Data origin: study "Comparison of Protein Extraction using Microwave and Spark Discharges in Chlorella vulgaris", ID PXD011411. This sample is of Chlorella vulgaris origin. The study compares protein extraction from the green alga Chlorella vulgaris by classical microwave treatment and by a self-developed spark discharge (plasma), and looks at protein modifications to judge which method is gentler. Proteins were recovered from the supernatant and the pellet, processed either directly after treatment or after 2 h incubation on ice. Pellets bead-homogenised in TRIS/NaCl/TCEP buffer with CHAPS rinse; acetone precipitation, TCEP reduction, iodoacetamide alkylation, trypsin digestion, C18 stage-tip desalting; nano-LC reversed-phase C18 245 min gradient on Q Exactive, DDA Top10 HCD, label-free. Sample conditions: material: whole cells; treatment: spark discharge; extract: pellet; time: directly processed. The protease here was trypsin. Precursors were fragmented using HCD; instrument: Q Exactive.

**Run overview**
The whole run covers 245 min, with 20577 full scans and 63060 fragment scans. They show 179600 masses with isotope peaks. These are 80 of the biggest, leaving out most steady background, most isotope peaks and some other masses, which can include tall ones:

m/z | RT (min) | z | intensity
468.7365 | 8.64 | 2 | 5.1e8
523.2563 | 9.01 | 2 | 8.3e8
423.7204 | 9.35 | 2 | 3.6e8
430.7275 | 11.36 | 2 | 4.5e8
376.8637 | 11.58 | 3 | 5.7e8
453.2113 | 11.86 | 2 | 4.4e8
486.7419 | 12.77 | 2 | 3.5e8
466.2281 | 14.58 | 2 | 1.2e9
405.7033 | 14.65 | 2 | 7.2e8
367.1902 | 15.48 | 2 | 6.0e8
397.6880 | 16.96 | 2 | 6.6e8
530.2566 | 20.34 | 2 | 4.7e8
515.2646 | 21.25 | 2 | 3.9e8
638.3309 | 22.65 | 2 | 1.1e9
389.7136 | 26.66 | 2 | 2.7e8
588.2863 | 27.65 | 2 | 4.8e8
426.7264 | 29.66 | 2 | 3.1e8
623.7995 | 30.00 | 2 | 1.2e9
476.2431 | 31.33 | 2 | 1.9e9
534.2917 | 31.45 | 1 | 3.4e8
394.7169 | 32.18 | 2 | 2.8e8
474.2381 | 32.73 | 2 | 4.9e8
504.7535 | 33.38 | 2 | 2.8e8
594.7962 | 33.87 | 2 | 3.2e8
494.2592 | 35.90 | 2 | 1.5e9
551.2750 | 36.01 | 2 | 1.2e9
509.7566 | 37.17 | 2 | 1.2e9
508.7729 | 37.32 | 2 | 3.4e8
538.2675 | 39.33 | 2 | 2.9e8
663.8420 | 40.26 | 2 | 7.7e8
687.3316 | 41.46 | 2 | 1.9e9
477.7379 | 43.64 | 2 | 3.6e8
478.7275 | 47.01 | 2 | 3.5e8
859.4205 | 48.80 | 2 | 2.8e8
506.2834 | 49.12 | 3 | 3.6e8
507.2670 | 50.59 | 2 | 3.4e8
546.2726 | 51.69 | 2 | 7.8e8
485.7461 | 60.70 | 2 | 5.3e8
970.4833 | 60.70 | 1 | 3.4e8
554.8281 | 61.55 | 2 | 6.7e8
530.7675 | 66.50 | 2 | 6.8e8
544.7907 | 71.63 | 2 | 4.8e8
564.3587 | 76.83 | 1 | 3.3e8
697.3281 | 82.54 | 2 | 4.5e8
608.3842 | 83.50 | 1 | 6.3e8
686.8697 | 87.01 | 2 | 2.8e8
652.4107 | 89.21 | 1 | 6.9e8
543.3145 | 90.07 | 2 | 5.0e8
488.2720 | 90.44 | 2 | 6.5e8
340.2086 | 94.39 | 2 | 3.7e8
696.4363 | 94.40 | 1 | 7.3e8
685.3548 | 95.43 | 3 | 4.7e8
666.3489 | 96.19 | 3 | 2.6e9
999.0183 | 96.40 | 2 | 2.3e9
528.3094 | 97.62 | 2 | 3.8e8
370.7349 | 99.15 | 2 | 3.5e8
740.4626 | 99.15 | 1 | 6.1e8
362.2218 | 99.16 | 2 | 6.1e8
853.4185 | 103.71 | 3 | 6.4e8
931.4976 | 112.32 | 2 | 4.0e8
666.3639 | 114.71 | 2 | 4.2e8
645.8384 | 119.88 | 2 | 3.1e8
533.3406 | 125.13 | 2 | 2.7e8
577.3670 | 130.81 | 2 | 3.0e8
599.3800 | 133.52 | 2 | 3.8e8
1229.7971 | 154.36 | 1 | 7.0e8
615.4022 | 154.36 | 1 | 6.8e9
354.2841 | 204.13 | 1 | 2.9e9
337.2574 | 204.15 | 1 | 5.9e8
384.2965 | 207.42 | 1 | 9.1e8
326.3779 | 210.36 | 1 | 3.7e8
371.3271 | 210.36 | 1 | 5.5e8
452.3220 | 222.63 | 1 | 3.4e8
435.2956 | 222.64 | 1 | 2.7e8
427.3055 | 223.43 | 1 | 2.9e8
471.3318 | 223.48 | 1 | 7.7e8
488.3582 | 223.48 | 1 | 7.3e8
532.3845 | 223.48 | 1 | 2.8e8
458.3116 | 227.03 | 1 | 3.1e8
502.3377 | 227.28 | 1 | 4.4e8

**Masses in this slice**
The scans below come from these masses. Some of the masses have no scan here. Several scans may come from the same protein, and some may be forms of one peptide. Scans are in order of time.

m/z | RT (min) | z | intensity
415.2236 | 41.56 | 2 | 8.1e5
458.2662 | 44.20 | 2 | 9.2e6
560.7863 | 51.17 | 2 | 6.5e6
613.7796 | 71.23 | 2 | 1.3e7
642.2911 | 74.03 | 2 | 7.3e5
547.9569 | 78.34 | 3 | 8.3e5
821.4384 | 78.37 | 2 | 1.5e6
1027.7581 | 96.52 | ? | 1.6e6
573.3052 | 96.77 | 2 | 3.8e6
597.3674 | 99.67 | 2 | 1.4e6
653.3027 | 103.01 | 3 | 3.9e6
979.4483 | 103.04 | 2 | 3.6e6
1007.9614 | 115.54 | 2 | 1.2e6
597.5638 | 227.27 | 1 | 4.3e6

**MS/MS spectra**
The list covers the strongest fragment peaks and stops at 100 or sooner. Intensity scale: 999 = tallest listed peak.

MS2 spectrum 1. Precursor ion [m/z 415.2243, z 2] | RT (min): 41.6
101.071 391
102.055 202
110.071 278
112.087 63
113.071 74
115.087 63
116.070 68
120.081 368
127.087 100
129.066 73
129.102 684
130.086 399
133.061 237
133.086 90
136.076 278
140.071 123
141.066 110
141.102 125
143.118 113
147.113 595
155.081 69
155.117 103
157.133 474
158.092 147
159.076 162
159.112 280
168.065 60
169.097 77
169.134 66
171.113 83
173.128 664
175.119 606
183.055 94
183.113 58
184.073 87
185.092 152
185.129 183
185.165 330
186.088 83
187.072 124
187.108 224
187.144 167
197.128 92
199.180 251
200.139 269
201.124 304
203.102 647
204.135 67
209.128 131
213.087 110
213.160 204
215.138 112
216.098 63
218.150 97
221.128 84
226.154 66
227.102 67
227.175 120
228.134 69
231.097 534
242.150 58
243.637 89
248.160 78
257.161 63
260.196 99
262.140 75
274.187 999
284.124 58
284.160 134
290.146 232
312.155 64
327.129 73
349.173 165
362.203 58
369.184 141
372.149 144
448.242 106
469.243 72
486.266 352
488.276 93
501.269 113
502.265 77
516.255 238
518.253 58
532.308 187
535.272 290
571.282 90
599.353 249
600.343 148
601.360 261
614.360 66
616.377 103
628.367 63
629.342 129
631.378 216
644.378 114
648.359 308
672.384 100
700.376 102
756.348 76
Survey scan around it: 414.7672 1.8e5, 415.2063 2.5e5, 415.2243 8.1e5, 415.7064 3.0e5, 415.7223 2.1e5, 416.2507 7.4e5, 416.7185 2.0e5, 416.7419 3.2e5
Peak assignments: 175.119 is y(1) +R, 274.187 is y(2) +V, 486.266 is y(4) +PD, 243.637 is y(4)++, 599.353 is y(5) +L, 231.097 is b(2) +TE, 158.092 is y(1)-NH3, 257.161 is y(2)-NH3, 469.243 is y(4)-NH3, 213.087 is b(2)-H2O, 203.102 is a(2), 312.155 is PDV internal, 102.055 is imm. E, 112.087 is imm. R-NH3
Proposed sequence: TELPDVR
Match probability: 95%
Protein: Large ribosomal subunit protein bL19c (rpl19, P56356)

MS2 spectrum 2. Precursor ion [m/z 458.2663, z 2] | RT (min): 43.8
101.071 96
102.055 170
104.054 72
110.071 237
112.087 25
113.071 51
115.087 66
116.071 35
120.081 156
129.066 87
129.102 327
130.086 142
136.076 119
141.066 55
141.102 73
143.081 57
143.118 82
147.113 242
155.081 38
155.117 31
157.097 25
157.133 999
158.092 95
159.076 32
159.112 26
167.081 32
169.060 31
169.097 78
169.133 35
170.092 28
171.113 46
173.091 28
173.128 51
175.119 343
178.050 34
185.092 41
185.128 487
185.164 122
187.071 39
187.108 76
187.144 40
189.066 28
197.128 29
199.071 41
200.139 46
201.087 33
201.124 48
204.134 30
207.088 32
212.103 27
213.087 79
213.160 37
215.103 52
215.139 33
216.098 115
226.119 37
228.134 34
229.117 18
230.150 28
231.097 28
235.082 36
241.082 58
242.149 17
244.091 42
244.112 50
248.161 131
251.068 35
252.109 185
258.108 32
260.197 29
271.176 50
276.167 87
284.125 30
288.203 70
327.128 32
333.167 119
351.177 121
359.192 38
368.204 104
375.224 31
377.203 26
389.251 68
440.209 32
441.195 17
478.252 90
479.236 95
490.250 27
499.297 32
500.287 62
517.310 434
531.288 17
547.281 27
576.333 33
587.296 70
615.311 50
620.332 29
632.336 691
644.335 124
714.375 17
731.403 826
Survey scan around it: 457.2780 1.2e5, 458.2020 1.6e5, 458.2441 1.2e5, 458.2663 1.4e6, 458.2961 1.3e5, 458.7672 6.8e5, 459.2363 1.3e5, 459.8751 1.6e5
Peak assignments: 175.119 is y(1) +R, 288.203 is y(2) +I, 389.251 is y(3) +T, 517.310 is y(4) +Q, 632.336 is y(5) +D, 731.403 is y(6) +V, 185.128 is b(2) +AL, 158.092 is y(1)-NH3, 271.176 is y(2)-NH3, 499.297 is y(4)-H2O, 500.287 is y(4)-NH3, 615.311 is y(5)-NH3, 714.375 is y(6)-NH3, 157.133 is a(2), 185.164 is LV-CO internal, 187.108 is VD-CO internal, 187.144 is TI-CO internal, 197.128 is TI-H2O internal, 213.160 is LV internal, 215.103 is VD internal, 215.139 is TI internal, 216.098 is DQ-CO internal, 244.091 is DQ internal, 101.071 is imm. Q, 112.087 is imm. R-NH3
Proposed sequence: ALVDQTIR
Match probability: 99%
Protein: Glutaredoxin domain-containing protein (D9Q98_001263, A0A9D4TZK3)

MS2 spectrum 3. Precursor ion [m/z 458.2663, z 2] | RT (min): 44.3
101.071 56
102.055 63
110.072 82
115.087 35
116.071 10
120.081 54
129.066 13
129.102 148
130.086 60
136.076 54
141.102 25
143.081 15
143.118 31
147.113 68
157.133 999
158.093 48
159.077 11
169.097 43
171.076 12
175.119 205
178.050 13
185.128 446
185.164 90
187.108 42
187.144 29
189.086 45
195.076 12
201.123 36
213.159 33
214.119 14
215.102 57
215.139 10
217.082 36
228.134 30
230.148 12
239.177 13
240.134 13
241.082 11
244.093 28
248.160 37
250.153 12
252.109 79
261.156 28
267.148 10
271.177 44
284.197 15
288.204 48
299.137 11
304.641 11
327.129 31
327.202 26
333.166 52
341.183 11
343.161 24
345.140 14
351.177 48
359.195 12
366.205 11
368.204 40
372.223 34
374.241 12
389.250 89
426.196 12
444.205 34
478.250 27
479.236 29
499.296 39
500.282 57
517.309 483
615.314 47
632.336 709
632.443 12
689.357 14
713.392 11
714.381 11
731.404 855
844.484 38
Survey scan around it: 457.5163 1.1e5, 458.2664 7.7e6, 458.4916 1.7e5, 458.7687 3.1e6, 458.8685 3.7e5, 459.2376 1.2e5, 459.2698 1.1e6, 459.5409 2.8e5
Same precursor as scan 2. Shared peaks include scan 2's b(2), y(1), y(2), y(3), y(4), y(5) and y(6).
Peak assignments: 175.119 is y(1) +R, 288.204 is y(2) +I, 389.250 is y(3) +T, 517.309 is y(4) +Q, 632.336 is y(5) +D, 731.404 is y(6) +V, 366.205 is y(6)++, 844.484 is y(7) +L, 185.128 is b(2) +AL, 284.197 is b(3) +V, 158.093 is y(1)-NH3, 271.177 is y(2)-NH3, 372.223 is y(3)-NH3, 499.296 is y(4)-H2O, 500.282 is y(4)-NH3, 250.153 is y(4)-H2O++, 615.314 is y(5)-NH3, 713.392 is y(6)-H2O, 714.381 is y(6)-NH3, 157.133 is a(2), 185.164 is LV-CO internal, 187.108 is VD-CO internal, 187.144 is TI-CO internal, 213.159 is LV internal, 215.102 is VD internal, 215.139 is TI internal, 244.093 is DQ internal, 327.129 is DQT-H2O internal, 343.161 is VDQ internal, 345.140 is DQT internal, 101.071 is imm. Q
Proposed sequence: ALVDQTIR
Match probability: 99%
Protein: Glutaredoxin domain-containing protein (D9Q98_001263, A0A9D4TZK3)

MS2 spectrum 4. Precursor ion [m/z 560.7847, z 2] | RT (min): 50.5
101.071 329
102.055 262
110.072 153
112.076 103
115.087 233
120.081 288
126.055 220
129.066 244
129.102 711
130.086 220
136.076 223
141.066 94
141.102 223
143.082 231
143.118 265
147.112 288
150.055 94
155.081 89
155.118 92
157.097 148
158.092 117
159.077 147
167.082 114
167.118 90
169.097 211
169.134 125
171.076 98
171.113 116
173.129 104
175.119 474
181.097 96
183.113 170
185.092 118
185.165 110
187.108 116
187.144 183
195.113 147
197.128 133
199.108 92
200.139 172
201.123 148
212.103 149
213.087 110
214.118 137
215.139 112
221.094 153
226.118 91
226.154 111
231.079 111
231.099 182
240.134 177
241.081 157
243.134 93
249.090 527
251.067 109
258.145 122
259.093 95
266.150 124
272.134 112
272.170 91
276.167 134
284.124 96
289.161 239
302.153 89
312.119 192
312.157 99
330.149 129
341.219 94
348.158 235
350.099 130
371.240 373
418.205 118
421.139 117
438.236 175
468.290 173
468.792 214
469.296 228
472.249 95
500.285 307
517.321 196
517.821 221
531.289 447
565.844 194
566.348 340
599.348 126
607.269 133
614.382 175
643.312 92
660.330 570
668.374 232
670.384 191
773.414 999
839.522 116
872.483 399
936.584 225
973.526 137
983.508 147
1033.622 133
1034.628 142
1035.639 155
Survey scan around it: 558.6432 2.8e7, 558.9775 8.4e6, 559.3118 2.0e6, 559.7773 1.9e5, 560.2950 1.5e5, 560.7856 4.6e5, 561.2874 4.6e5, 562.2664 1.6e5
Peak assignments: 175.119 is y(1) +R, 289.161 is y(2) +N, 418.205 is y(3) +E, 531.289 is y(4) +L, 266.150 is y(4)++, 660.330 is y(5) +E, 773.414 is y(6) +I, 872.483 is y(7) +V, 973.526 is y(8) +T, 249.090 is b(2) +M[Oxidation]T, 348.158 is b(3) +V, 158.092 is y(1)-NH3, 272.134 is y(2)-NH3, 185.092 is b(2)-CH4SO, 231.079 is b(2)-H2O, 330.149 is b(3)-H2O, 221.094 is a(2), 102.055 is imm. E
Proposed sequence: M[Oxidation]TVIELENR
Match probability: 99%
Protein: Glutaredoxin domain-containing protein (D9Q98_001263, A0A9D4TZK3)

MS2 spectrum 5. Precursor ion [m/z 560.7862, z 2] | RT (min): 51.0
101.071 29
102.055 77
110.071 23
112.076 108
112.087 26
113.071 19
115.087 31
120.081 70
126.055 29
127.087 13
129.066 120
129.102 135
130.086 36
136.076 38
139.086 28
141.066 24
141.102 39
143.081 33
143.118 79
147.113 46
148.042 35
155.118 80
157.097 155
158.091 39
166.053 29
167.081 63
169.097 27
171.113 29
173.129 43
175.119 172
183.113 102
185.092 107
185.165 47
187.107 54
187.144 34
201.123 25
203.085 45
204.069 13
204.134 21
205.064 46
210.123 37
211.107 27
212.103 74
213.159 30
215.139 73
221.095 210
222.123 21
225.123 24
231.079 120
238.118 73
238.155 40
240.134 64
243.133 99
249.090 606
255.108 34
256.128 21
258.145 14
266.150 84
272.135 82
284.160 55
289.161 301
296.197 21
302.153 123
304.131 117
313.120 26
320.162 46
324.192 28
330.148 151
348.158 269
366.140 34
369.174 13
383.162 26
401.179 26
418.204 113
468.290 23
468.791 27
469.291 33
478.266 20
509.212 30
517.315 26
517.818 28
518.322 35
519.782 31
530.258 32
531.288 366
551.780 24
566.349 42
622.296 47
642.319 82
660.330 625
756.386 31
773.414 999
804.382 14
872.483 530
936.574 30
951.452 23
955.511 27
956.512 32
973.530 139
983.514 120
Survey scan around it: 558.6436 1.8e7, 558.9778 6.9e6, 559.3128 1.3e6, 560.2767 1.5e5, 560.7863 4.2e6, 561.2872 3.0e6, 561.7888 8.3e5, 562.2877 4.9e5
The same precursor as scan 4. Shared peaks include scan 4's y(2), y(3), y(4), y(4)++, y(5), y(6), y(7) and y(8).
Peak assignments: 175.119 is y(1) +R, 289.161 is y(2) +N, 418.204 is y(3) +E, 531.288 is y(4) +L, 266.150 is y(4)++, 660.330 is y(5) +E, 773.414 is y(6) +I, 872.483 is y(7) +V, 973.530 is y(8) +T, 249.090 is b(2) +M[Oxidation]T, 348.158 is b(3) +V, 158.091 is y(1)-NH3, 272.135 is y(2)-NH3, 401.179 is y(3)-NH3, 642.319 is y(5)-H2O, 756.386 is y(6)-NH3, 955.511 is y(8)-H2O, 956.512 is y(8)-NH3, 478.266 is y(8)-H2O++, 185.092 is b(2)-CH4SO, 231.079 is b(2)-H2O, 284.160 is b(3)-CH4SO, 330.148 is b(3)-H2O, 221.095 is a(2), 320.162 is a(3), 551.780 is precursor-H2O++, 173.129 is TV-CO internal, 183.113 is TV-H2O internal, 185.165 is VI-CO internal, 201.123 is TV internal, 213.159 is VI internal, 215.139 is IE-CO internal, 225.123 is IE-H2O internal, 243.133 is IE internal, 102.055 is imm. E, 112.087 is imm. R-NH3
Proposed sequence: M[Oxidation]TVIELENR
Match probability: 99%
Protein: Glutaredoxin domain-containing protein (D9Q98_001263, A0A9D4TZK3)

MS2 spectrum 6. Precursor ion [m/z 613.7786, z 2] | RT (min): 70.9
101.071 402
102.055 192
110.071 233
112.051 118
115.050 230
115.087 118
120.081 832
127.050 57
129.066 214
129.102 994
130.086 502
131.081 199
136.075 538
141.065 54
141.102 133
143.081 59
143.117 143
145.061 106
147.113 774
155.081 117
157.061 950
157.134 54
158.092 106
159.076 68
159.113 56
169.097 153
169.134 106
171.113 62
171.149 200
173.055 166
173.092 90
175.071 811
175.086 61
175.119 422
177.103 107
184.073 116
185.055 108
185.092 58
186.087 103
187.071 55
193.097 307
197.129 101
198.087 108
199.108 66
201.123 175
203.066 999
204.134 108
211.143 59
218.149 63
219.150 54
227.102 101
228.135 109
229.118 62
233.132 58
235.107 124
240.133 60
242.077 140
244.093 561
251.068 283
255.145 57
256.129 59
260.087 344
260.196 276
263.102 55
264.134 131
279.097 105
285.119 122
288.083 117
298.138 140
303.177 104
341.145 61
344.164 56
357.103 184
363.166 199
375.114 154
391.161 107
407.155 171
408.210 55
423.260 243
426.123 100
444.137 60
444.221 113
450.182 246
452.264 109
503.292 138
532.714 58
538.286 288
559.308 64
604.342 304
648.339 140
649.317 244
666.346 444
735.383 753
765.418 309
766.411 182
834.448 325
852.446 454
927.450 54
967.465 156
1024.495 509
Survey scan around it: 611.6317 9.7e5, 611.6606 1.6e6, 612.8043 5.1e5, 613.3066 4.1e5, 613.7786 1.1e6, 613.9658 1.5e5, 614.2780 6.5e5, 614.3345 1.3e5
Peak assignments: 147.113 is y(1) +K, 260.196 is y(2) +L, 423.260 is y(3) +Y, 538.286 is y(4) +D, 666.346 is y(5) +Q, 765.418 is y(6) +V, 852.446 is y(7) +S, 967.465 is y(8) +D, 1024.495 is y(9) +G, 203.066 is b(2) +SD, 260.087 is b(3) +G, 375.114 is b(4) +D, 129.102 is y(1)-H2O, 130.086 is y(1)-NH3, 648.339 is y(5)-H2O, 649.317 is y(5)-NH3, 185.055 is b(2)-H2O, 242.077 is b(3)-H2O, 357.103 is b(4)-H2O, 444.137 is b(5)-H2O, 175.071 is a(2), 288.083 is DGD internal, 407.155 is QDY internal, 101.071 is imm. Q, 136.075 is imm. Y
Proposed sequence: SDGDSVQDYLK
Match probability: 99%
Protein: Glutaredoxin domain-containing protein (D9Q98_001263, A0A9D4TZK3)

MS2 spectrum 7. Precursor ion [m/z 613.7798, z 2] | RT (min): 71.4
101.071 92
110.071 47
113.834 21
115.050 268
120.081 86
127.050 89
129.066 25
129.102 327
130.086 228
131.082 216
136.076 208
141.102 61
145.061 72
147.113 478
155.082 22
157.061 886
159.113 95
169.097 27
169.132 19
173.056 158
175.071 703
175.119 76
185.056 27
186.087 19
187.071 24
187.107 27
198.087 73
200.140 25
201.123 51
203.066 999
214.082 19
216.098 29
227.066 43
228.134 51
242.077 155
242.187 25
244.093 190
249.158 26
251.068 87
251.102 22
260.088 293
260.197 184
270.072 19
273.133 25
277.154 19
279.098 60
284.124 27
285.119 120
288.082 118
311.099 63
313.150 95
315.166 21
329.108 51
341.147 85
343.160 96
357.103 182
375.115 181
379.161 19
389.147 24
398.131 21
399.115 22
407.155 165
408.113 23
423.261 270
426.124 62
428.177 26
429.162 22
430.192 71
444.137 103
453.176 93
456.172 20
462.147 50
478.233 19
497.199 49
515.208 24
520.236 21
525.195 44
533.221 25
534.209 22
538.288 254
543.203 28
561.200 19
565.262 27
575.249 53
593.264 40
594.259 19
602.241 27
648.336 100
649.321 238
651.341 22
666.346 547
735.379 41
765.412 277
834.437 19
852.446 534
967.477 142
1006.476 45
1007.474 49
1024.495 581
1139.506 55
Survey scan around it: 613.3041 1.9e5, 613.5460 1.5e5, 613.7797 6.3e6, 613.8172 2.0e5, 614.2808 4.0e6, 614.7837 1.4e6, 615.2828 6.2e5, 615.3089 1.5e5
The same precursor as scan 6. Shared peaks include that scan's y(2), y(3), y(4), y(5), y(6), y(7), y(8) and y(9).
Peak assignments: 147.113 is y(1) +K, 260.197 is y(2) +L, 423.261 is y(3) +Y, 538.288 is y(4) +D, 666.346 is y(5) +Q, 765.412 is y(6) +V, 852.446 is y(7) +S, 967.477 is y(8) +D, 1024.495 is y(9) +G, 203.066 is b(2) +SD, 260.088 is b(3) +G, 375.115 is b(4) +D, 462.147 is b(5) +S, 129.102 is y(1)-H2O, 130.086 is y(1)-NH3, 242.187 is y(2)-H2O, 648.336 is y(5)-H2O, 649.321 is y(5)-NH3, 834.437 is y(7)-H2O, 1006.476 is y(9)-H2O, 1007.474 is y(9)-NH3, 185.056 is b(2)-H2O, 242.077 is b(3)-H2O, 357.103 is b(4)-H2O, 444.137 is b(5)-H2O, 543.203 is b(6)-H2O, 175.071 is a(2), 145.061 is DG-CO internal, 159.113 is SV-CO internal, 169.097 is SV-H2O internal, 173.056 is DG internal, 187.107 is SV internal, 200.140 is VQ-CO internal, 216.098 is QD-CO internal, 228.134 is VQ internal, 244.093 is QD internal, 249.158 is YL-CO internal, 251.102 is DY-CO internal, 277.154 is YL internal, 279.098 is DY internal, 288.082 is DGD internal, 315.166 is SVQ internal, 343.160 is VQD internal, 407.155 is QDY internal, 430.192 is DSVQ internal, 520.236 is QDYL internal, 101.071 is imm. Q, 136.076 is imm. Y
Proposed sequence: SDGDSVQDYLK
Match probability: 99%
Protein: Glutaredoxin domain-containing protein (D9Q98_001263, A0A9D4TZK3)

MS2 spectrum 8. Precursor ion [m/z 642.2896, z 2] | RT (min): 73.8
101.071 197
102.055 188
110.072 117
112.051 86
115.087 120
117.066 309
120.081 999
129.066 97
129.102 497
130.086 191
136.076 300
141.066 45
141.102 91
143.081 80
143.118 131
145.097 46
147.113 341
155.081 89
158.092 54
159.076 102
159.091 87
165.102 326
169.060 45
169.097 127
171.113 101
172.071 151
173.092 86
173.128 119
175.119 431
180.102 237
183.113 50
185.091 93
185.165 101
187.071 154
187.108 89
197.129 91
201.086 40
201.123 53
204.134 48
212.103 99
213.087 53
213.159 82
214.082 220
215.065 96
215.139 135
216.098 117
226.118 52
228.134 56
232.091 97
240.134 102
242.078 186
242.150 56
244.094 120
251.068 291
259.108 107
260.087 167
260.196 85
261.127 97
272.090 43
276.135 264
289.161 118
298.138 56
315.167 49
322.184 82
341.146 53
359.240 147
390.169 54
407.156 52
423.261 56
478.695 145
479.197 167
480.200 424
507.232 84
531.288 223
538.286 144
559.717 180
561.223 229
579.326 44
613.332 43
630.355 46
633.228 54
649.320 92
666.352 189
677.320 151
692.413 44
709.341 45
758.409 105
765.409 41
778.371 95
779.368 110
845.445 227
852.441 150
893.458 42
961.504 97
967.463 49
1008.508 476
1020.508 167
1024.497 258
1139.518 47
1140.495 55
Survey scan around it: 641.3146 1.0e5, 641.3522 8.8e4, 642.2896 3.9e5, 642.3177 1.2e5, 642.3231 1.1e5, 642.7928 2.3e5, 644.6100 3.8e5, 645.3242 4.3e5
Relative to scan 7, the neutral mass is about 57.02 Da heavier. Recurring here: scan 7's y(2), y(3), y(4), y(5), y(6), y(7), y(8) and y(9). Shifted by that mass: that scan's b(2) to 260.087.
Peak assignments: 147.113 is y(1) +K, 260.196 is y(2) +L, 423.261 is y(3) +Y, 538.286 is y(4) +D, 666.352 is y(5) +Q, 765.409 is y(6) +V, 852.441 is y(7) +S, 967.463 is y(8) +D, 1024.497 is y(9) +G, 1139.518 is y(10) +D, 260.087 is b(2) +[Carbamidomethyl]-SD, 129.102 is y(1)-H2O, 130.086 is y(1)-NH3, 649.320 is y(5)-NH3, 242.078 is b(2)-H2O, 117.066 is a(1), 232.091 is a(2), 101.071 is imm. Q, 136.076 is imm. Y
Proposed sequence: [Carbamidomethyl]-SDGDSVQDYLK
Match probability: 75%
Close rivals: SD[Carbamidomethyl]GDSVQDYLK, probability 5%
Localization is not certain.
Protein: Glutaredoxin domain-containing protein (D9Q98_001263, A0A9D4TZK3), if the peptide is right

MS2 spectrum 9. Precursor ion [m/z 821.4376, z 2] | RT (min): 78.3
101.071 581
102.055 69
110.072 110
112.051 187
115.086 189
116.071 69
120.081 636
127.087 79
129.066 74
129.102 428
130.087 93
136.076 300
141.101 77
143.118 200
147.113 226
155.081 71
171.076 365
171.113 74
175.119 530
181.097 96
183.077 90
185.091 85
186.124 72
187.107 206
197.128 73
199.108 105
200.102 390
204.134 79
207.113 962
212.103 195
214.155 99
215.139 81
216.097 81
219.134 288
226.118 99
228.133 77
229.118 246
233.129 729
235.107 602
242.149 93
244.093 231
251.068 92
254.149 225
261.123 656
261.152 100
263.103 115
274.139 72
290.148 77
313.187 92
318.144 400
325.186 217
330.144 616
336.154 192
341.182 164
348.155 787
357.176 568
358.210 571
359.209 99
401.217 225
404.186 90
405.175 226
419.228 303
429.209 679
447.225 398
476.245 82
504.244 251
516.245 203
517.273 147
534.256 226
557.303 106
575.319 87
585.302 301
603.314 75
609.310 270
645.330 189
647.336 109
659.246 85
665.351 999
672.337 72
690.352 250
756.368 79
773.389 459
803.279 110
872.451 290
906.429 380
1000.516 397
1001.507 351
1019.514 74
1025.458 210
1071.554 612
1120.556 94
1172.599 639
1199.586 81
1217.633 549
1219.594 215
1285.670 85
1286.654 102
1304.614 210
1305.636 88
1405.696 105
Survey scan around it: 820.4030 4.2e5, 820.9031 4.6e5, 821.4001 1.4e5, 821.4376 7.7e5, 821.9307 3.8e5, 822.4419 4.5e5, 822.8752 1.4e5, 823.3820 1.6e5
Peak assignments: 175.119 is y(1) +R, 290.148 is y(2) +D, 404.186 is y(3) +N, 517.273 is y(4) +L, 645.330 is y(5) +Q, 773.389 is y(6) +Q, 872.451 is y(7) +V, 1000.516 is y(8) +Q, 1071.554 is y(9) +A, 1172.599 is y(10) +T, 229.118 is b(2) +LD, 357.176 is b(3) +Q, 756.368 is y(6)-NH3, 101.071 is imm. Q
Proposed sequence: LDQLTAQVQQLNDR
Match probability: 90%
Protein: Uncharacterized protein (D9Q98_003106, A0A9D4TS44)

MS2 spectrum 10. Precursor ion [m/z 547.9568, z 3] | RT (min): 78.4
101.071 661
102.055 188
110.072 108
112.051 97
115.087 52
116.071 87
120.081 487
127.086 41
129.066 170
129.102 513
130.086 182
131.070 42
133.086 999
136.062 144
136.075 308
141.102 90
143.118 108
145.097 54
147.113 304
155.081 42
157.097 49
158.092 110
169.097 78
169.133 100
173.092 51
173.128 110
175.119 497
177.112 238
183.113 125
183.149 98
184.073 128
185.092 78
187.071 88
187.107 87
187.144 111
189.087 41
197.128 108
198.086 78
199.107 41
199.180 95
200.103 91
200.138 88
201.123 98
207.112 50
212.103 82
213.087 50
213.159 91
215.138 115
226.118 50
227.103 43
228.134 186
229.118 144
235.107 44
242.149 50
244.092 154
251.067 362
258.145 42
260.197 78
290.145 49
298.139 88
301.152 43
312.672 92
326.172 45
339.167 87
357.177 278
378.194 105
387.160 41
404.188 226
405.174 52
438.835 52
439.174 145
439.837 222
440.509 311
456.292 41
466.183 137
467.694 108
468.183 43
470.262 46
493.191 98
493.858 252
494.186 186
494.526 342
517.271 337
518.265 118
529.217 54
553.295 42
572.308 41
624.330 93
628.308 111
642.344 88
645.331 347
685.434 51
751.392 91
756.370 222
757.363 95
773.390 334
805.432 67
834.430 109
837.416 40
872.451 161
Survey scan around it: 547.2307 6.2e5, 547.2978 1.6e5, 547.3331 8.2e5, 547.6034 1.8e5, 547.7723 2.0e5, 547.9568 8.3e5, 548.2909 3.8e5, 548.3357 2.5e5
Same neutral mass as scan 9, at another charge and at about the same time. Shared peaks include scan 9's b(3), y(1), y(2), y(3), y(4), y(5), y(6) and y(7).
Peak assignments: 175.119 is y(1) +R, 290.145 is y(2) +D, 404.188 is y(3) +N, 517.271 is y(4) +L, 645.331 is y(5) +Q, 773.390 is y(6) +Q, 872.451 is y(7) +V, 229.118 is b(2) +LD, 357.177 is b(3) +Q, 470.262 is b(4) +L, 642.344 is b(6) +TA, 158.092 is y(1)-NH3, 387.160 is y(3)-NH3, 628.308 is y(5)-NH3, 756.370 is y(6)-NH3, 378.194 is y(6)-H2O++, 339.167 is b(3)-H2O, 553.295 is b(5)-H2O, 624.330 is b(6)-H2O, 201.123 is a(2), 301.152 is TAQ internal, 101.071 is imm. Q
Proposed sequence: LDQLTAQVQQLNDR
Match probability: 99%
Protein: Uncharacterized protein (D9Q98_003106, A0A9D4TS44)

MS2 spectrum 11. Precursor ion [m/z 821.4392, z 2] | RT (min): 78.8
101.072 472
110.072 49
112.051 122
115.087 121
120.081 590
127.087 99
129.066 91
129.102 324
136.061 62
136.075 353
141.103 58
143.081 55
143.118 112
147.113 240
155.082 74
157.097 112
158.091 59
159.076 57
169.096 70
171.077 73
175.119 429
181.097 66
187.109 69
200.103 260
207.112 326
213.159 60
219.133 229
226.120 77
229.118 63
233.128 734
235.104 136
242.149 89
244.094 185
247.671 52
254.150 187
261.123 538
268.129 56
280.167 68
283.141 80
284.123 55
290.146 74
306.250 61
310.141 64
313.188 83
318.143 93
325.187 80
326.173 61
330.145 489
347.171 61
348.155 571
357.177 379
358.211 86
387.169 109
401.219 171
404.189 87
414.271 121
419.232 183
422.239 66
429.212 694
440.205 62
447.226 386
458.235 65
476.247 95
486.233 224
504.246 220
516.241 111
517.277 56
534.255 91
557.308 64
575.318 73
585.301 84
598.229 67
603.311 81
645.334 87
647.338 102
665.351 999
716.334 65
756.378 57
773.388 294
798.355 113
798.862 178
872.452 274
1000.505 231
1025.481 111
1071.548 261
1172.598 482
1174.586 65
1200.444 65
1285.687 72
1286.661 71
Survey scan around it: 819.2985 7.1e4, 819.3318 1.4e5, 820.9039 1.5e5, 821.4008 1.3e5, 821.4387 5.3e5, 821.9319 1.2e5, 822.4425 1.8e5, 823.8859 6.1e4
Same precursor as scan 9. Shared peaks include that scan's y(3), y(4), y(5), y(6), y(7), y(8), y(9) and y(10).
Peak assignments: 175.119 is y(1) +R, 290.146 is y(2) +D, 404.189 is y(3) +N, 517.277 is y(4) +L, 645.334 is y(5) +Q, 773.388 is y(6) +Q, 872.452 is y(7) +V, 1000.505 is y(8) +Q, 1071.548 is y(9) +A, 1172.598 is y(10) +T, 1285.687 is y(11) +L, 229.118 is b(2) +LD, 357.177 is b(3) +Q, 158.091 is y(1)-NH3, 101.072 is imm. Q
Proposed sequence: LDQLTAQVQQLNDR
Match probability: 90%
Protein: Uncharacterized protein (D9Q98_003106, A0A9D4TS44)

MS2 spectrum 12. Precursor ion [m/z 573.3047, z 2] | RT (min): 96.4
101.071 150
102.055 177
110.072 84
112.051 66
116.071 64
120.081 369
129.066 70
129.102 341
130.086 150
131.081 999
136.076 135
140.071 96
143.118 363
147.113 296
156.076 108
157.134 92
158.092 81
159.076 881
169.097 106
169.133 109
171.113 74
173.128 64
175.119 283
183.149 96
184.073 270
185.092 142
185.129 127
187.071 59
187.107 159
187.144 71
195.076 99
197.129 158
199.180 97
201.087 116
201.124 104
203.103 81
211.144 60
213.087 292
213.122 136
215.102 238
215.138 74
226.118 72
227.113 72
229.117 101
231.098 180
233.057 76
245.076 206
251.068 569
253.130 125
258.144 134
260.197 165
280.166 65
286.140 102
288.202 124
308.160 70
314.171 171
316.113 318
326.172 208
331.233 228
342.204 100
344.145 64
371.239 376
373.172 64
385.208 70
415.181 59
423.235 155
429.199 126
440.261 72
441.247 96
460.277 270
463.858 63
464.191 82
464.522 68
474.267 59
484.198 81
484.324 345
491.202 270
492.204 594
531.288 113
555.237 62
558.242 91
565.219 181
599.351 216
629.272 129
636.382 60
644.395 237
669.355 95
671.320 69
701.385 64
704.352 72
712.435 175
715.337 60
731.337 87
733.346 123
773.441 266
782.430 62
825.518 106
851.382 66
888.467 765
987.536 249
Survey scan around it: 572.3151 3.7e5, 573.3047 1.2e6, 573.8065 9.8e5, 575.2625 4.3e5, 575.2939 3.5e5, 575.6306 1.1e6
Peak assignments: 147.113 is y(1) +K, 260.197 is y(2) +L, 331.233 is y(3) +A, 460.277 is y(4) +E, 644.395 is y(6) +AI, 773.441 is y(7) +E, 888.467 is y(8) +D, 987.536 is y(9) +V, 159.076 is b(2) +SA, 258.144 is b(3) +V, 373.172 is b(4) +D, 129.102 is y(1)-H2O, 130.086 is y(1)-NH3, 484.198 is b(5)-H2O, 555.237 is b(6)-H2O, 131.081 is a(2), 286.140 is AVD internal, 314.171 is EAI internal, 316.113 is DEA internal, 344.145 is VDE internal, 385.208 is AIEA internal, 415.181 is AVDE internal, 429.199 is DEAI internal, 102.055 is imm. E
Proposed sequence: SAVDEAIEALK
Match probability: 99%
Protein: glycine--tRNA ligase (D9Q98_006245, A0A9D4TXR9)

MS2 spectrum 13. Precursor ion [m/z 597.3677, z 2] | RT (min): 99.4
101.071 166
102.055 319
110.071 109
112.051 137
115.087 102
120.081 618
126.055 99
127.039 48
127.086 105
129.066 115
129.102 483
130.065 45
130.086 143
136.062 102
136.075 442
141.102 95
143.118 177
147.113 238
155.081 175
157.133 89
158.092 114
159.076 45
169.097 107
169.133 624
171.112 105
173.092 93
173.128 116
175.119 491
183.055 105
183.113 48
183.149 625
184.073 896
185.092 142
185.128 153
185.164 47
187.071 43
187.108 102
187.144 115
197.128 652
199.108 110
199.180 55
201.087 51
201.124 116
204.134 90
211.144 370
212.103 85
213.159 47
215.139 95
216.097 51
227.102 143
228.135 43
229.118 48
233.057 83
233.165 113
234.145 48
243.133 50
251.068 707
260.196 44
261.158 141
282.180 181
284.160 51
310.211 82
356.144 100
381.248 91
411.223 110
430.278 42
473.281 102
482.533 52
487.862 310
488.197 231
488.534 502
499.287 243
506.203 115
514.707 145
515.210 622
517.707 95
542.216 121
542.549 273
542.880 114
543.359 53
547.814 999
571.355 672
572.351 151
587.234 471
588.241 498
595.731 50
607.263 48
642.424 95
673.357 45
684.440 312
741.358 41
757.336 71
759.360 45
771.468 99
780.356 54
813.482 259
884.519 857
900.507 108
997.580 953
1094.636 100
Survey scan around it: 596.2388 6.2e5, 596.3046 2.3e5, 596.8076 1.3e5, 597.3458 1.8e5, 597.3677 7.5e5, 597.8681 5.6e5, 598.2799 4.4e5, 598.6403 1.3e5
Peak assignments: 175.119 is y(1) +R, 571.355 is y(5), 684.440 is y(6) +L, 813.482 is y(7) +E, 884.519 is y(8) +A, 197.128 is b(2) +VP, 310.211 is b(3) +I, 381.248 is b(4) +A, 158.092 is y(1)-NH3, 169.133 is a(2), 282.180 is PIA internal, 411.223 is PIAE internal, 102.055 is imm. E
Proposed sequence: VPIAELPSLVR
Match probability: 99%
Protein: glycine--tRNA ligase (D9Q98_006245, A0A9D4TXR9)

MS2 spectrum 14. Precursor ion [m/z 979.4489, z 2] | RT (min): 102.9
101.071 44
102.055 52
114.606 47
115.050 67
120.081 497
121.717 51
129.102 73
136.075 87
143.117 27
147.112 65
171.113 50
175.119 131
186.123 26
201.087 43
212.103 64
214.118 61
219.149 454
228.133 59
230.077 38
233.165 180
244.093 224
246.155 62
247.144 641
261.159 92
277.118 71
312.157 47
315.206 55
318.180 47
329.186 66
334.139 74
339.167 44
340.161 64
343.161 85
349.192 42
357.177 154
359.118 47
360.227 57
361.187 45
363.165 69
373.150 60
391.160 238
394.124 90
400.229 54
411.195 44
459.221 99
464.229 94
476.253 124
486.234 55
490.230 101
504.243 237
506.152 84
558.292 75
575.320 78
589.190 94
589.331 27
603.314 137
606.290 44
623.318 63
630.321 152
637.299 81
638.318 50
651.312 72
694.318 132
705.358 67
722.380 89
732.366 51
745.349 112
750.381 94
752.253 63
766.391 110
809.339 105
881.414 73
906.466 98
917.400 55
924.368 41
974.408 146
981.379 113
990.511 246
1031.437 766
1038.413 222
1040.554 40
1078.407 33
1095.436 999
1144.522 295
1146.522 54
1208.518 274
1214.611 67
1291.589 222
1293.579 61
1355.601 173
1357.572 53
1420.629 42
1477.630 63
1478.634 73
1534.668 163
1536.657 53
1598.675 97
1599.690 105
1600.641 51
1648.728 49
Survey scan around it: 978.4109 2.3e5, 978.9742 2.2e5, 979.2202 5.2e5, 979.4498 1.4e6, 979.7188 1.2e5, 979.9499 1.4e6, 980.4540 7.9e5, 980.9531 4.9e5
Peak assignments: 175.119 is y(1) +R, 246.155 is y(2) +A, 464.229 is y(4) +AM[Oxidation], 694.318 is y(6) +TE, 809.339 is y(7) +D, 924.368 is y(8) +D, 1038.413 is y(10) +GG, 1095.436 is y(11) +G, 1208.518 is y(12) +I, 1355.601 is y(13) +F, 1598.675 is y(16) +GGE, 247.144 is b(2) +VF, 360.227 is b(3) +I, 603.314 is b(6) +GGE, 750.381 is b(7) +F, 400.229 is y(4)-CH4SO, 630.321 is y(6)-CH4SO, 745.349 is y(7)-CH4SO, 917.400 is y(9)-CH4SO, 1031.437 is y(11)-CH4SO, 1078.407 is y(11)-NH3, 1144.522 is y(12)-CH4SO, 1291.589 is y(13)-CH4SO, 1420.629 is y(14)-CH4SO, 1534.668 is y(16)-CH4SO, 732.366 is b(7)-H2O, 219.149 is a(2), 575.320 is a(6), 228.133 is IGG internal, 230.077 is GGD internal, 244.093 is GGE internal, 318.180 is FIG internal, 334.139 is GEF internal, 357.177 is IGGE internal, 391.160 is GGEF internal, 102.055 is imm. E, 120.081 is imm. F, 1599.690 is y(16) M+1
Proposed sequence: VFIGGEFIGGGDDTEAM[Oxidation]AR
Match probability: 99%
Protein: Glutaredoxin domain-containing protein (D9Q98_001263, A0A9D4TZK3)

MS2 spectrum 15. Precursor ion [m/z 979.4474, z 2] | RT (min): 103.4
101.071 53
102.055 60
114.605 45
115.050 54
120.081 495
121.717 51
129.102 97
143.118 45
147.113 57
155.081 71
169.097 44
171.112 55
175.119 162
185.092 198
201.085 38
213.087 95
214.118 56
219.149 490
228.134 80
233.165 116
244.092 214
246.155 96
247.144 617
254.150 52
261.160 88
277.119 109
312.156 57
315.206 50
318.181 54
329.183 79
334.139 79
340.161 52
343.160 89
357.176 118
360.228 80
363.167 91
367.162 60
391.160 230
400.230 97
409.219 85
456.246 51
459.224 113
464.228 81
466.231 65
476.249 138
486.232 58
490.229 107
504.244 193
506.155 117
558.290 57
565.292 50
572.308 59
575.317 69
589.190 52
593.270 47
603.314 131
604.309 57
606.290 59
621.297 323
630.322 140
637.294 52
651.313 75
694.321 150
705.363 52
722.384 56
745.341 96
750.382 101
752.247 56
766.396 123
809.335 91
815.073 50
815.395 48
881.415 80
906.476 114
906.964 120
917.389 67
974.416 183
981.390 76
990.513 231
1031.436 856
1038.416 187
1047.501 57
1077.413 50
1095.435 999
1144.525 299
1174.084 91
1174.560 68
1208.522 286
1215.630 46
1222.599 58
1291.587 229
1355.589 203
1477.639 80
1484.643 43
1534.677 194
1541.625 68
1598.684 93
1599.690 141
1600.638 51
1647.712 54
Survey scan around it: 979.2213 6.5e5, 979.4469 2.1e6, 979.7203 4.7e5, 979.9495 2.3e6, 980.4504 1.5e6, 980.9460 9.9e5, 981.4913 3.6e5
The same precursor as scan 14. The peaks in common include that scan's y(2), y(4), y(6), y(10), y(11), y(12), y(13) and y(16).
Peak assignments: 175.119 is y(1) +R, 246.155 is y(2) +A, 464.228 is y(4) +AM[Oxidation], 593.270 is y(5) +E, 694.321 is y(6) +T, 981.390 is y(9) +GDD, 1038.416 is y(10) +G, 1095.435 is y(11) +G, 1208.522 is y(12) +I, 1355.589 is y(13) +F, 1484.643 is y(14) +E, 1598.684 is y(16) +GG, 247.144 is b(2) +VF, 360.228 is b(3) +I, 603.314 is b(6) +GGE, 750.382 is b(7) +F, 400.230 is y(4)-CH4SO, 630.322 is y(6)-CH4SO, 974.416 is y(10)-CH4SO, 1031.436 is y(11)-CH4SO, 1144.525 is y(12)-CH4SO, 1291.587 is y(13)-CH4SO, 1534.677 is y(16)-CH4SO, 219.149 is a(2), 575.317 is a(6), 722.384 is a(7), 228.134 is IGG internal, 244.092 is GGE internal, 318.181 is FIG internal, 334.139 is GEF internal, 357.176 is IGGE internal, 391.160 is GGEF internal, 102.055 is imm. E, 120.081 is imm. F, 1599.690 is y(16) M+1
Proposed sequence: VFIGGEFIGGGDDTEAM[Oxidation]AR
Match probability: 99%
Protein: Glutaredoxin domain-containing protein (D9Q98_001263, A0A9D4TZK3)

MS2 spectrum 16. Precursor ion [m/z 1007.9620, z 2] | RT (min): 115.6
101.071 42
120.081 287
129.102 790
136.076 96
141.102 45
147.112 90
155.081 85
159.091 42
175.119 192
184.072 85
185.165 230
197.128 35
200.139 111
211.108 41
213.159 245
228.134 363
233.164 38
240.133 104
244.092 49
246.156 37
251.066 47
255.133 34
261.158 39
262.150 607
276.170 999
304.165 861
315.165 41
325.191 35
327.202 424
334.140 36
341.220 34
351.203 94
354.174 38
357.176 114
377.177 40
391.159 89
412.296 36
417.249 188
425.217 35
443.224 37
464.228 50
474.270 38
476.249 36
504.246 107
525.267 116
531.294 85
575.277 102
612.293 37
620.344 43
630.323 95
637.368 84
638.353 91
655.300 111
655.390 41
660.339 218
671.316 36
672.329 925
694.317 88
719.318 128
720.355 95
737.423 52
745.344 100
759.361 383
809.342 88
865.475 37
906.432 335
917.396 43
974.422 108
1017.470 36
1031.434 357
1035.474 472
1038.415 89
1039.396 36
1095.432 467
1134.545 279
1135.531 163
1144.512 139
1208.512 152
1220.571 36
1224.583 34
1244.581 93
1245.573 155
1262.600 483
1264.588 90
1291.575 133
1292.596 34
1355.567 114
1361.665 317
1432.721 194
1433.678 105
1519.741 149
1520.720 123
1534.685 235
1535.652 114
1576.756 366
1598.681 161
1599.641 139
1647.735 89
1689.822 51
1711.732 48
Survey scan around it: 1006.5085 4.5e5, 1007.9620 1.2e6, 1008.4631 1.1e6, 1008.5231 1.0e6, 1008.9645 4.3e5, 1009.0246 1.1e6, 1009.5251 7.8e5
Compared with scan 14, the neutral mass is about 57.03 Da heavier. Recurring here: scan 14's y(2), y(4), y(6), y(7), y(10), y(11), y(12) and y(16). Moved by the same mass: that scan's b(2) to 304.165, b(3) to 417.249, b(6) to 660.339.
Peak assignments: 175.119 is y(1) +R, 246.156 is y(2) +A, 464.228 is y(4) +AM[Oxidation], 694.317 is y(6) +TE, 809.342 is y(7) +D, 1038.415 is y(10) +GGD, 1095.432 is y(11) +G, 1208.512 is y(12) +I, 1355.567 is y(13) +F, 1598.681 is y(16) +GGE, 1711.732 is y(17) +I, 304.165 is b(2) +[Carbamidomethyl]-VF, 417.249 is b(3) +I, 474.270 is b(4) +G, 531.294 is b(5) +G, 660.339 is b(6) +E, 630.323 is y(6)-CH4SO, 745.344 is y(7)-CH4SO, 917.396 is y(9)-CH4SO, 1031.434 is y(11)-CH4SO, 129.102 is a(1), 276.170 is a(2), 228.134 is IGG internal, 244.092 is GGE internal, 334.140 is GEF internal, 357.176 is IGGE internal, 391.159 is GGEF internal, 120.081 is imm. F
Proposed sequence: [Carbamidomethyl]-VFIGGEFIGGGDDTEAM[Oxidation]AR
Match probability: 75%
Protein: Glutaredoxin domain-containing protein (D9Q98_001263, A0A9D4TZK3), if the peptide is right

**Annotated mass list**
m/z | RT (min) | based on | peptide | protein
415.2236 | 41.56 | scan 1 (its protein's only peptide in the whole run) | TELPDVR | rpl19 (rests on one peptide)
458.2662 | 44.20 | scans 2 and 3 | ALVDQTIR | Glutaredoxin domain-containing protein (A0A9D4TZK3)
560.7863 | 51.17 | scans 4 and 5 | M[Oxidation]TVIELENR | Glutaredoxin domain-containing protein (A0A9D4TZK3)
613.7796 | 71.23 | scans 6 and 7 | SDGDSVQDYLK | Glutaredoxin domain-containing protein (A0A9D4TZK3)
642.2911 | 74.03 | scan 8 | [Carbamidomethyl]-SDGDSVQDYLK (uncertain) | Glutaredoxin domain-containing protein (A0A9D4TZK3), if the peptide is right
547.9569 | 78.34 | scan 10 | LDQLTAQVQQLNDR | Uncharacterized protein (A0A9D4TS44)
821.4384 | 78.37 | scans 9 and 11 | LDQLTAQVQQLNDR | Uncharacterized protein (A0A9D4TS44)
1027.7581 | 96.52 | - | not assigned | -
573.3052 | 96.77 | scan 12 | SAVDEAIEALK | glycine--tRNA ligase (A0A9D4TXR9)
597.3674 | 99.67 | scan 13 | VPIAELPSLVR | glycine--tRNA ligase (A0A9D4TXR9)
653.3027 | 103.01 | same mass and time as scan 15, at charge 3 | VFIGGEFIGGGDDTEAM[Oxidation]AR | Glutaredoxin domain-containing protein (A0A9D4TZK3)
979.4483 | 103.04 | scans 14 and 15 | VFIGGEFIGGGDDTEAM[Oxidation]AR | Glutaredoxin domain-containing protein (A0A9D4TZK3)
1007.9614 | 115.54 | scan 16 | [Carbamidomethyl]-VFIGGEFIGGGDDTEAM[Oxidation]AR (uncertain) | Glutaredoxin domain-containing protein (A0A9D4TZK3), if the peptide is right
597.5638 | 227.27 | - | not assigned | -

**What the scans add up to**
- Scans 2, 3, 4, 5, 6, 7, 14 and 15: 4 peptides of Glutaredoxin domain-containing protein (D9Q98_001263, A0A9D4TZK3). These scans cover residues 6-13, 44-63 and 74-92 of its 107 residues. Scans 8 and 16 may belong here too.
- Scans 12 and 13: 2 peptides of glycine--tRNA ligase (D9Q98_006245, A0A9D4TXR9). These scans cover residues 39-49 and 655-665 of its 691 residues.